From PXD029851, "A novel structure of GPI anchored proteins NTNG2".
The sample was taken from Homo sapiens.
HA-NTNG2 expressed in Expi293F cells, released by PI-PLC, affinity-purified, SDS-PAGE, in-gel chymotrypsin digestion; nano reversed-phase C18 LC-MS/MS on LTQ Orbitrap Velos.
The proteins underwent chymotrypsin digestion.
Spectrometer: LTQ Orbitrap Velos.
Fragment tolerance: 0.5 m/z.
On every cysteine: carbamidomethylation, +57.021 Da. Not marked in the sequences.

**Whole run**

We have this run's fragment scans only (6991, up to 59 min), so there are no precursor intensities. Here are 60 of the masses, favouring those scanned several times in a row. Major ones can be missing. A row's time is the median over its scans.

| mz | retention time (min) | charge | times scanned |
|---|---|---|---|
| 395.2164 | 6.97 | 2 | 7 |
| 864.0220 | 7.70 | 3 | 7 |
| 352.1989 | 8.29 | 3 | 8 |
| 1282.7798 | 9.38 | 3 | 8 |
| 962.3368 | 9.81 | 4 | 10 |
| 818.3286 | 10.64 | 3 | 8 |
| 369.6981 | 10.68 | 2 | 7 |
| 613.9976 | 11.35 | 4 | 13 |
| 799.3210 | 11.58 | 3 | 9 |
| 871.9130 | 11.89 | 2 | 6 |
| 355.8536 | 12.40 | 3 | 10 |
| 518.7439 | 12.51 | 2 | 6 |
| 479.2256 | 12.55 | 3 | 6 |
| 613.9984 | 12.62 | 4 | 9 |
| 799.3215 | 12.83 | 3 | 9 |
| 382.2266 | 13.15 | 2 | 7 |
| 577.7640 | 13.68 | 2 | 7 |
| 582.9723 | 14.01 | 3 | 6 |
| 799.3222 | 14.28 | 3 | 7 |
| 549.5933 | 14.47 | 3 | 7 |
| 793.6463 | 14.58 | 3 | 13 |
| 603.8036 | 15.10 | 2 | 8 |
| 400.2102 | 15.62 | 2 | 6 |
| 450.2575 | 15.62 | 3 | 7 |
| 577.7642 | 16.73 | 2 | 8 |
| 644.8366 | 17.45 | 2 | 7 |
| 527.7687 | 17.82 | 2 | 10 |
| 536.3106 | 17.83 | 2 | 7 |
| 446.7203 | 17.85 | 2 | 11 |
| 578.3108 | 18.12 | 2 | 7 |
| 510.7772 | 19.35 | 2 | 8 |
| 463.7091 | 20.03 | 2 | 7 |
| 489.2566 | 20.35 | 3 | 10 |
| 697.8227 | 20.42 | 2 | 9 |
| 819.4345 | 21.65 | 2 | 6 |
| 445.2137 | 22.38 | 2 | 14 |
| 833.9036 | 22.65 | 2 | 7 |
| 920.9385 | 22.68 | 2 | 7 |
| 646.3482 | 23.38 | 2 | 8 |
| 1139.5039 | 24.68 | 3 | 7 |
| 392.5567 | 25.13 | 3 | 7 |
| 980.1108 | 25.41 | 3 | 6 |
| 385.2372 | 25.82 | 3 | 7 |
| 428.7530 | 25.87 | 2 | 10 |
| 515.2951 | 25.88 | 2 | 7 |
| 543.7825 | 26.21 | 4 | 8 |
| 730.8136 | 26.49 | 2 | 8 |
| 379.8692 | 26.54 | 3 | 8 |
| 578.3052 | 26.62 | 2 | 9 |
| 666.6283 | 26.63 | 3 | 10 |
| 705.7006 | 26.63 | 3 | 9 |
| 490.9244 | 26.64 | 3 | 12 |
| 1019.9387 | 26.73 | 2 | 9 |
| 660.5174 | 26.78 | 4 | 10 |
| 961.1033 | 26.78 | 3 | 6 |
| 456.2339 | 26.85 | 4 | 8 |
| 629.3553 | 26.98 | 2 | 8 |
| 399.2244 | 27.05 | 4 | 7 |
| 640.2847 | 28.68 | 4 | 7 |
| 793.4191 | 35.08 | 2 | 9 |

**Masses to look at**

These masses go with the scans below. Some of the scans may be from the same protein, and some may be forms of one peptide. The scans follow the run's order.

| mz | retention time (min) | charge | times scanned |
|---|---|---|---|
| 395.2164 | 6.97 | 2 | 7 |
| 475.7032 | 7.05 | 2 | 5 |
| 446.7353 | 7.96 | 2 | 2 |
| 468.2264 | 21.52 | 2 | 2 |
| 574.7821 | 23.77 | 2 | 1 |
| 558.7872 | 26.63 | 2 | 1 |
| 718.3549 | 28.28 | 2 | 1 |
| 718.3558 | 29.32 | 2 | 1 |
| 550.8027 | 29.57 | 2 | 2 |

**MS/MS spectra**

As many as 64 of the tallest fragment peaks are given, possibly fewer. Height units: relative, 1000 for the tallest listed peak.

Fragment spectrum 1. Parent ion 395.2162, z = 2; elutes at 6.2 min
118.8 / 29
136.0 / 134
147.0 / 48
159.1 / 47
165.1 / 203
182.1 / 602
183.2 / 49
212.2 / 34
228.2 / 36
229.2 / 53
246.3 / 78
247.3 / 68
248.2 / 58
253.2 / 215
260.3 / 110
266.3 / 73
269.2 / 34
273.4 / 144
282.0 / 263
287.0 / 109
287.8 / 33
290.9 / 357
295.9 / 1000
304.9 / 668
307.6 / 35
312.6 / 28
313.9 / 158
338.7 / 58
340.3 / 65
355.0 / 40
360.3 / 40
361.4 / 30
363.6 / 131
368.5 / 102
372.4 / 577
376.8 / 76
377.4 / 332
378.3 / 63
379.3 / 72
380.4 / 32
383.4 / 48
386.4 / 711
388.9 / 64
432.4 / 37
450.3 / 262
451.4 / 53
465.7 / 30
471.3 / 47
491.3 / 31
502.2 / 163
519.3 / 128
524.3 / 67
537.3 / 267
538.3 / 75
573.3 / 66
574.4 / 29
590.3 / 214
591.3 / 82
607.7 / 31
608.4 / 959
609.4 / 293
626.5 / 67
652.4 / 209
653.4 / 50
Explained peaks:
* 182.1 = y1 +Y
* 253.2 = y2 +A
* 340.3 = y3 +S
* 524.3 = y5 +LA
* 652.4 = y6 +K
* 266.3 = b2 +HK
* 379.3 = b3 +L
* 450.3 = b4 +A
* 537.3 = b5 +S
* 608.4 = b6 +A
* 304.9 = b6++
* 165.1 = y1-NH3
* 519.3 = b5-H2O
* 590.3 = b6-H2O
* 386.4 = precursor-H2O++
* 136.0 = immonium Y
* 451.4 = b4 13C
* 538.3 = b5 13C
* 609.4 = b6 13C
* 653.4 = y6 13C
Assignment: HKLASAY (prob. 0.99)

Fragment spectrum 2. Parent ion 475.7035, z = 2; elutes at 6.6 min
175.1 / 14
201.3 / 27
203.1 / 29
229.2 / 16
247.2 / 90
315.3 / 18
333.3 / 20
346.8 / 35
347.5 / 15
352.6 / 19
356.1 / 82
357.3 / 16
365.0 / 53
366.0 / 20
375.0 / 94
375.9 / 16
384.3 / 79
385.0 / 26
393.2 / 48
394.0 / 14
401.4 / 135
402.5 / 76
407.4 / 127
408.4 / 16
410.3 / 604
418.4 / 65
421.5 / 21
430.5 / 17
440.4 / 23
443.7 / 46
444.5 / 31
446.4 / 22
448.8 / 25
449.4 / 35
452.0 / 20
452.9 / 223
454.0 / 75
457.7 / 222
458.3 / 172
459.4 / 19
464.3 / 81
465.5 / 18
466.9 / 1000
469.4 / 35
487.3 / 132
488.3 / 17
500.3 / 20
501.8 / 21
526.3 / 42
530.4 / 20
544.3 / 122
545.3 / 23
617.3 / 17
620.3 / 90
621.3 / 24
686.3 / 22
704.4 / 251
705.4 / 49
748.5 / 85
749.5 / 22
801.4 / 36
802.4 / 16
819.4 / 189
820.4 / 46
Explained peaks:
* 247.2 = y2 +DL
* 407.4 = y3 +C
* 464.3 = y4 +G
* 620.3 = y5 +R
* 748.5 = y6 +Q
* 375.0 = y6++
* 418.4 = y7++ +S
* 203.1 = b2 +DS
* 487.3 = b4 +QR
* 544.3 = b5 +G
* 704.4 = b6 +C
* 819.4 = b7 +D
* 410.3 = b7++
* 526.3 = b5-H2O
* 686.3 = b6-H2O
* 801.4 = b7-H2O
* 466.9 = precursor-H2O++
* 408.4 = y3 13C
* 488.3 = b4 13C
* 545.3 = b5 13C
* 621.3 = y5 13C
* 705.4 = b6 13C
* 749.5 = y6 13C
* 820.4 = b7 13C
Assignment: DSQRGCDL (prob. 0.99)

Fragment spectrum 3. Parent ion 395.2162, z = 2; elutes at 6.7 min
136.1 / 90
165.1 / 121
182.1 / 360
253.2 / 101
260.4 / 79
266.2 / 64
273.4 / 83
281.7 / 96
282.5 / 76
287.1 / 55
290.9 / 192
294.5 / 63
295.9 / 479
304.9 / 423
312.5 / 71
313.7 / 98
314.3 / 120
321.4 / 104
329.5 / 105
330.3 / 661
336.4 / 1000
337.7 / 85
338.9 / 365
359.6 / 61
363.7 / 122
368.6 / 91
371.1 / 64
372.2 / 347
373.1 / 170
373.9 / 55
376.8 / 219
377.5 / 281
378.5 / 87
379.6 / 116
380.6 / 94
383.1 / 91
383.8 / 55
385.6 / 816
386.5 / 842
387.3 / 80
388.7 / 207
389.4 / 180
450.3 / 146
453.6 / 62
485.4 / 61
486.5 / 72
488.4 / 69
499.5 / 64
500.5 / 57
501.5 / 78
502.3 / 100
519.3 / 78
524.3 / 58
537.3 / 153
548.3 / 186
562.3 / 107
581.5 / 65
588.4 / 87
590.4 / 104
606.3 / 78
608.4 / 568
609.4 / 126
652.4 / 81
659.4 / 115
Same precursor as scan 1. The peaks in common include scan 1's b4, b5, b6, b6++, y1, y2, y5 and y6.
Explained peaks:
* 182.1 = y1 +Y
* 253.2 = y2 +A
* 524.3 = y5 +LAS
* 652.4 = y6 +K
* 266.2 = b2 +HK
* 450.3 = b4 +LA
* 537.3 = b5 +S
* 608.4 = b6 +A
* 304.9 = b6++
* 519.3 = b5-H2O
* 590.4 = b6-H2O
* 386.5 = precursor-H2O++
* 136.1 = immonium Y
* 609.4 = b6 13C
Assignment: HKLASAY (prob. 0.98)

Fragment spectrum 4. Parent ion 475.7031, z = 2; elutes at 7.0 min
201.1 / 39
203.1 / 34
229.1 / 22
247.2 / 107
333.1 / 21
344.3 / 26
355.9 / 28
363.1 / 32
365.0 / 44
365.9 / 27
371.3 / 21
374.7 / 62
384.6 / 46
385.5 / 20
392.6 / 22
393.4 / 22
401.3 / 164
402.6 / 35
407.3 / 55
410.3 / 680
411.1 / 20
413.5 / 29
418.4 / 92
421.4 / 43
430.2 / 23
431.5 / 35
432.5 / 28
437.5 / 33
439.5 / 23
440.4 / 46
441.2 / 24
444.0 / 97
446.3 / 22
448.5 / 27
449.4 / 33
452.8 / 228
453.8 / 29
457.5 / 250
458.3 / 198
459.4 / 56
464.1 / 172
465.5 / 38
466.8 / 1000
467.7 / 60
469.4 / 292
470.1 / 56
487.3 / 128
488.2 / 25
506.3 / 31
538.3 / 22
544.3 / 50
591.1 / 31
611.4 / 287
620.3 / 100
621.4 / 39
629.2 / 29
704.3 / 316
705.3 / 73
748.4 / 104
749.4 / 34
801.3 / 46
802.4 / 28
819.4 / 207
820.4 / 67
Same precursor as scan 2 and at about the same time. Recurring here: that scan's b7, b7++, y2, y3, y4, y5, y6 and y7++.
Explained peaks:
* 247.2 = y2 +DL
* 407.3 = y3 +C
* 464.1 = y4 +G
* 620.3 = y5 +R
* 748.4 = y6 +Q
* 418.4 = y7++ +S
* 203.1 = b2 +DS
* 487.3 = b4 +QR
* 544.3 = b5 +G
* 704.3 = b6 +C
* 819.4 = b7 +D
* 410.3 = b7++
* 229.1 = y2-H2O
* 446.3 = y4-H2O
* 469.4 = b4-H2O
* 801.3 = b7-H2O
* 466.8 = precursor-H2O++
* 488.2 = b4 13C
* 621.4 = y5 13C
* 705.3 = b6 13C
* 749.4 = y6 13C
* 820.4 = b7 13C
Assignment: DSQRGCDL (prob. 0.99)

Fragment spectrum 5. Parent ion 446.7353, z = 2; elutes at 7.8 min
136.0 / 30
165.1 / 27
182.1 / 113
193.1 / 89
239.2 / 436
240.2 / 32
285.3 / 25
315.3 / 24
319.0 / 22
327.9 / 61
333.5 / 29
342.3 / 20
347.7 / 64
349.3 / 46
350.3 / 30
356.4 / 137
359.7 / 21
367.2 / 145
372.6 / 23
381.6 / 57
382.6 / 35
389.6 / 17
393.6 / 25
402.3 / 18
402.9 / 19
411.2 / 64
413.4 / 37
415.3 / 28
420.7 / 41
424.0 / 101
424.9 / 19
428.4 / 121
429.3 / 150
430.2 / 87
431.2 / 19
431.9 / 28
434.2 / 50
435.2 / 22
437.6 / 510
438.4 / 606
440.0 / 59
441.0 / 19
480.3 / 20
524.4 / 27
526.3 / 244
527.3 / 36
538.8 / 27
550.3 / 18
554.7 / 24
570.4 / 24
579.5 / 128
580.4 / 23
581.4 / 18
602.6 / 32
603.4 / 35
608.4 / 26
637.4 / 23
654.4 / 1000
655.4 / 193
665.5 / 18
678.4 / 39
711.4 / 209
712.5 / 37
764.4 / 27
Explained peaks:
* 182.1 = y1 +Y
* 239.2 = y2 +G
* 367.2 = y3 +Q
* 480.3 = y4 +L
* 764.4 = y6 +RQ
* 285.3 = b3 +GAR
* 413.4 = b4 +Q
* 526.3 = b5 +L
* 654.4 = b6 +Q
* 711.4 = b7 +G
* 356.4 = b7++
* 637.4 = b6-NH3
* 437.6 = precursor-H2O++
* 136.0 = immonium Y
* 527.3 = b5 13C
* 655.4 = b6 13C
* 712.5 = b7 13C
Assignment: GARQLQGY (prob. 0.99)

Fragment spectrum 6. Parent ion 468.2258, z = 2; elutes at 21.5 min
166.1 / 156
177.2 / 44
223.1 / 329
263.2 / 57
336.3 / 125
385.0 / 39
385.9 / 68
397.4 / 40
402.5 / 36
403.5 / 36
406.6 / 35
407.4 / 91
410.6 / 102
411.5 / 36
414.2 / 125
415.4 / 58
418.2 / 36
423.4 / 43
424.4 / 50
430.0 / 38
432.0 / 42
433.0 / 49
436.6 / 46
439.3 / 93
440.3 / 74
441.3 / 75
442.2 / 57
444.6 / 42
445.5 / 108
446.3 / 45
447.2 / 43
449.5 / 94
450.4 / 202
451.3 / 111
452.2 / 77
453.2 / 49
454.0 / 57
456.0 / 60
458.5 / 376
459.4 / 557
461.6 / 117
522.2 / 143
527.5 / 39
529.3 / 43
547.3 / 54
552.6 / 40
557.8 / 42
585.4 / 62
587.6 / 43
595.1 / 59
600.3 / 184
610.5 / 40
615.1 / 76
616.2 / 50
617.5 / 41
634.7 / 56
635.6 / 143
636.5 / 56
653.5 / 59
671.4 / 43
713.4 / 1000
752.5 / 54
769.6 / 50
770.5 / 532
Explained peaks:
* 166.1 = y1 +F
* 223.1 = y2 +G
* 336.3 = y3 +L
* 407.4 = y4 +A
* 522.2 = y5 +D
* 414.2 = b4
* 529.3 = b5 +D
* 600.3 = b6 +A
* 713.4 = b7 +L
* 770.5 = b8 +G
* 752.5 = b8-H2O
* 459.4 = precursor-H2O++
Assignment: VQGEDALGF (prob. 0.99)

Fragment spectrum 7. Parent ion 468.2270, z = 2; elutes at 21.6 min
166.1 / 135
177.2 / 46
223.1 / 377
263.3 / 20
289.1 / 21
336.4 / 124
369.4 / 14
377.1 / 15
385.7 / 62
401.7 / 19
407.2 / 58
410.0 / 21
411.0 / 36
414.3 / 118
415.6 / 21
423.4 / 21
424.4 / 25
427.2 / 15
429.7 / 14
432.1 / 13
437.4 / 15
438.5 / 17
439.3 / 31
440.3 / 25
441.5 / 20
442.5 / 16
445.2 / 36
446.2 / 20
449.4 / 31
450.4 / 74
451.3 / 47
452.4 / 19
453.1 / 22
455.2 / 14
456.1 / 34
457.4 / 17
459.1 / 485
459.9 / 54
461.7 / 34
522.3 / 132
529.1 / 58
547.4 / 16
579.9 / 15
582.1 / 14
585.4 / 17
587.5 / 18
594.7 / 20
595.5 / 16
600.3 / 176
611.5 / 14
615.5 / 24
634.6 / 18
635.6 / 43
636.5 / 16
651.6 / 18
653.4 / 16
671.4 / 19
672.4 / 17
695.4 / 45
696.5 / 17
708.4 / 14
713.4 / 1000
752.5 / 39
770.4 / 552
The same precursor as scan 6 and at about the same time. Shared peaks include scan 6's b6, b7, b8, y1, y2, y3, y4 and y5.
Explained peaks:
* 166.1 = y1 +F
* 223.1 = y2 +G
* 336.4 = y3 +L
* 407.2 = y4 +A
* 522.3 = y5 +D
* 414.3 = b4
* 529.1 = b5 +D
* 600.3 = b6 +A
* 713.4 = b7 +L
* 770.4 = b8 +G
* 695.4 = b7-H2O
* 752.5 = b8-H2O
* 459.1 = precursor-H2O++
* 696.5 = b7-H2O 13C
Assignment: VQGEDALGF (prob. 0.99)

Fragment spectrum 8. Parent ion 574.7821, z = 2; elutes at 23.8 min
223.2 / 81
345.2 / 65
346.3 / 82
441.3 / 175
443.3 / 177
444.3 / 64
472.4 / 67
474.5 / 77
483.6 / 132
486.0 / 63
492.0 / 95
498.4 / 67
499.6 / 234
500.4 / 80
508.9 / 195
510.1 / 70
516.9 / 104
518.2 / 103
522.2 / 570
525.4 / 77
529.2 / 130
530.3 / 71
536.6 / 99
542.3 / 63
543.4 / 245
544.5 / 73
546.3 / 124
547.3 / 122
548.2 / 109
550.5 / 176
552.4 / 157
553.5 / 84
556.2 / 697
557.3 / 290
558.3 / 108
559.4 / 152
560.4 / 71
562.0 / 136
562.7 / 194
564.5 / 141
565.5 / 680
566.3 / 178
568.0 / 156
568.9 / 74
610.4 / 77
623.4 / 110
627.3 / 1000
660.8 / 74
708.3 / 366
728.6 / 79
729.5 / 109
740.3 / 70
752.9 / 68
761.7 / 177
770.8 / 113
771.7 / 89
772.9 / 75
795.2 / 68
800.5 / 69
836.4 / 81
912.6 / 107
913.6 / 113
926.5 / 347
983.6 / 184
Against scan 7, the neutral mass is about 213.11 Da heavier. Shared peaks include that scan's y2 and y5. Shifted by that mass: scan 7's b4 to 627.3 (b6 here), b7 to 926.5 (b9 here), b8 to 983.6 (b10 here).
Explained peaks:
* 223.2 = y2 +GF
* 522.2 = y5 +DAL
* 708.3 = y7 +GE
* 836.4 = y8 +Q
* 441.3 = b4
* 498.4 = b5 +G
* 627.3 = b6 +E
* 926.5 = b9 +DAL
* 983.6 = b10 +G
* 610.4 = b6-NH3
* 565.5 = precursor-H2O++
Assignment: VNVQGEDALGF (prob. 0.99)

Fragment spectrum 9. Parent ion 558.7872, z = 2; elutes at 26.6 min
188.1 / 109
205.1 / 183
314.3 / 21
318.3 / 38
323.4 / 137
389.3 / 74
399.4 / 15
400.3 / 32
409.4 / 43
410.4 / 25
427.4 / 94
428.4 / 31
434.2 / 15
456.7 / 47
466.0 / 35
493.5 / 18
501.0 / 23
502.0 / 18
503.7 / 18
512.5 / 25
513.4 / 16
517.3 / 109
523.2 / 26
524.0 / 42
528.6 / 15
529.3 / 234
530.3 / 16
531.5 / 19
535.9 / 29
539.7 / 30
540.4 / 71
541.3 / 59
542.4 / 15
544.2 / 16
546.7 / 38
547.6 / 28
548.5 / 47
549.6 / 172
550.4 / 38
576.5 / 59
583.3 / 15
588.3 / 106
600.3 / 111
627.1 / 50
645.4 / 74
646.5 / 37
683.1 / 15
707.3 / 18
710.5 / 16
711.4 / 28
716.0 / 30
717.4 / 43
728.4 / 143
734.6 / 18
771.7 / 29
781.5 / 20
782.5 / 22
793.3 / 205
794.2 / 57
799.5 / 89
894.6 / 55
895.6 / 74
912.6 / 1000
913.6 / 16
Explained peaks:
* 205.1 = y1 +W
* 318.3 = y2 +L
* 389.3 = y3 +A
* 517.3 = y4 +Q
* 588.3 = y5 +A
* 717.4 = y6 +E
* 400.3 = b4
* 529.3 = b5 +E
* 600.3 = b6 +A
* 728.4 = b7 +Q
* 799.5 = b8 +A
* 912.6 = b9 +L
* 188.1 = y1-NH3
* 711.4 = b7-NH3
* 782.5 = b8-NH3
* 894.6 = b9-H2O
* 895.6 = b9-NH3
* 549.6 = precursor-H2O++
* 530.3 = b5 13C
* 913.6 = b9 13C
Assignment: TANLEAQALW (prob. 0.99)

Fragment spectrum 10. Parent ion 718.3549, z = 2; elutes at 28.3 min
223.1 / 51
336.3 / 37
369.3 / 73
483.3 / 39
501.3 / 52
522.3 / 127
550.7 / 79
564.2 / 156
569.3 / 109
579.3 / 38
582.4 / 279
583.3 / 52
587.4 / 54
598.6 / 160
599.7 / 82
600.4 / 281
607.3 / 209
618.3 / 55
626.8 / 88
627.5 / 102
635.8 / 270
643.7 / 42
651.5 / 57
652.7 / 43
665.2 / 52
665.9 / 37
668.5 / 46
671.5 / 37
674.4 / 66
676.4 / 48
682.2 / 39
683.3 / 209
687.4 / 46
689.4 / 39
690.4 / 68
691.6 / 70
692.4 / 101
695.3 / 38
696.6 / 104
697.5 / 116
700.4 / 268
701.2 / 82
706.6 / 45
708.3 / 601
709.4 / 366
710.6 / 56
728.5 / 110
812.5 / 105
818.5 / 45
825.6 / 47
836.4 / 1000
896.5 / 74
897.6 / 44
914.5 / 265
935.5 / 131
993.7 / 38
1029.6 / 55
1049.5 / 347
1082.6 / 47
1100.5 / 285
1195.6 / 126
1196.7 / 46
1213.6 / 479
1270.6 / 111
Relative to scan 8, this peptide measures about 287.15 Da heavier. Recurring here: scan 8's y2, y5, y7 and y8. Moved by the same mass: that scan's b4 to 728.5 (b7 here), b6 to 914.5 (b9 here), b9 to 1213.6 (b12 here), b10 to 1270.6 (b13 here).
Explained peaks:
* 223.1 = y2 +GF
* 336.3 = y3 +L
* 522.3 = y5 +DA
* 708.3 = y7 +GE
* 836.4 = y8 +Q
* 935.5 = y9 +V
* 1049.5 = y10 +N
* 501.3 = b5
* 600.4 = b6 +V
* 728.5 = b7 +Q
* 914.5 = b9 +GE
* 1029.6 = b10 +D
* 1100.5 = b11 +A
* 1213.6 = b12 +L
* 1270.6 = b13 +G
* 690.4 = y7-H2O
* 818.5 = y8-H2O
* 369.3 = b4-H2O
* 483.3 = b5-H2O
* 582.4 = b6-H2O
* 896.5 = b9-H2O
* 1082.6 = b11-H2O
* 1195.6 = b12-H2O
* 897.6 = b9-H2O 13C
Assignment: SISVNVQGEDALGF (prob. 0.99)

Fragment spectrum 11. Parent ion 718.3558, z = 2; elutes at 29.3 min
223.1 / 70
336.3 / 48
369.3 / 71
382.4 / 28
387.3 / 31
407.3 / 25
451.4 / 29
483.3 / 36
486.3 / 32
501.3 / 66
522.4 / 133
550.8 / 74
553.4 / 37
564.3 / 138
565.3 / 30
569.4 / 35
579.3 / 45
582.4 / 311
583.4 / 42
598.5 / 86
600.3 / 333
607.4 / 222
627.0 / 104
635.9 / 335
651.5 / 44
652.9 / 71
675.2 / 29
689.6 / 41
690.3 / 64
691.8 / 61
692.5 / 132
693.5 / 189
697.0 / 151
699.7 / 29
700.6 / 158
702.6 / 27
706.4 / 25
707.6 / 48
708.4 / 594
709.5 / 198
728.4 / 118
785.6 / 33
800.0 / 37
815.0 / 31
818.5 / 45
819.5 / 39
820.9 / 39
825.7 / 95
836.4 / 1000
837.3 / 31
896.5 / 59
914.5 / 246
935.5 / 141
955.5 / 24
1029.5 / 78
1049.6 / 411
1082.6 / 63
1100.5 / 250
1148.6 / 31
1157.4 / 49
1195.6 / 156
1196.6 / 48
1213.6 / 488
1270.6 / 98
Same precursor as scan 10. The peaks in common include that scan's b13, y2, y3, y5, y7, y8, y9 and y10.
Explained peaks:
* 223.1 = y2 +GF
* 336.3 = y3 +L
* 407.3 = y4 +A
* 522.4 = y5 +D
* 651.5 = y6 +E
* 708.4 = y7 +G
* 836.4 = y8 +Q
* 935.5 = y9 +V
* 1049.6 = y10 +N
* 1148.6 = y11 +V
* 387.3 = b4
* 501.3 = b5 +N
* 600.3 = b6 +V
* 728.4 = b7 +Q
* 914.5 = b9 +GE
* 1029.5 = b10 +D
* 1100.5 = b11 +A
* 1213.6 = b12 +L
* 1270.6 = b13 +G
* 690.3 = y7-H2O
* 818.5 = y8-H2O
* 369.3 = b4-H2O
* 483.3 = b5-H2O
* 582.4 = b6-H2O
* 896.5 = b9-H2O
* 1082.6 = b11-H2O
* 1195.6 = b12-H2O
* 837.3 = y8 13C
Assignment: SISVNVQGEDALGF (prob. 0.99)

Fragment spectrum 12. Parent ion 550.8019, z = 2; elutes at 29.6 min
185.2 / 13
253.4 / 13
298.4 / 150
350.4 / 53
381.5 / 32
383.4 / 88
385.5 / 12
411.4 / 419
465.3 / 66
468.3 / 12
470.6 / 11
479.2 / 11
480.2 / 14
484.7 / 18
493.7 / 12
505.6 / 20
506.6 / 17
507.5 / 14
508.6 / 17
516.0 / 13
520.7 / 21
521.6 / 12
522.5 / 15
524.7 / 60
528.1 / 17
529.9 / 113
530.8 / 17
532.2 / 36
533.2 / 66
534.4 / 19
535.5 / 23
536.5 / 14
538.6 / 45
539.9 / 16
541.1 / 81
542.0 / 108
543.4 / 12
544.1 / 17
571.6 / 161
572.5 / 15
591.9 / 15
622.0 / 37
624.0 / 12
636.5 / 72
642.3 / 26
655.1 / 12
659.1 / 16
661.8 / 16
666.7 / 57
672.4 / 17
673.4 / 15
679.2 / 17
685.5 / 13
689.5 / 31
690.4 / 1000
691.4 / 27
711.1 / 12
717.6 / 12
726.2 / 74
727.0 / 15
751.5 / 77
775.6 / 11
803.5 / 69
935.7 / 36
Explained peaks:
* 350.4 = y3 +PSF
* 465.3 = y4 +D
* 690.4 = y6 +PQ
* 803.5 = y7 +L
* 298.4 = b3 +AIL
* 411.4 = b4 +L
* 636.5 = b6 +PQ
* 751.5 = b7 +D
* 935.7 = b9 +PS
* 383.4 = a4
* 542.0 = precursor-H2O++
* 691.4 = y6 13C
Assignment: AILLPQDPSF (prob. 0.99)

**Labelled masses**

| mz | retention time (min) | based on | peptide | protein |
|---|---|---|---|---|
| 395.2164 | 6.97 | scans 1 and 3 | HKLASAY | LGALS3BP |
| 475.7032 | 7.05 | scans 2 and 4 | DSQRGCDL | LGALS3BP |
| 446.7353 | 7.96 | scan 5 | GARQLQGY | LGALS3BP |
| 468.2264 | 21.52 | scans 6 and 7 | VQGEDALGF | LGALS3BP |
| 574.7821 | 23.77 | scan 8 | VNVQGEDALGF | LGALS3BP |
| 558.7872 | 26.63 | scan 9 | TANLEAQALW | LGALS3BP |
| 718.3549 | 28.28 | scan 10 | SISVNVQGEDALGF | LGALS3BP |
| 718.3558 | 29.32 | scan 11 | SISVNVQGEDALGF | LGALS3BP |
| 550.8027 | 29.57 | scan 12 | AILLPQDPSF | LGALS3BP |

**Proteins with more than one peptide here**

- Scans 1, 2, 3, 4, 5, 6, 7, 8, 9, 10, 11 and 12: 8 peptides of Galectin-3-binding protein (LGALS3BP, Q08380). These scans cover residues 148-169, 177-186, 228-242 and 248-257 of its 585 residues.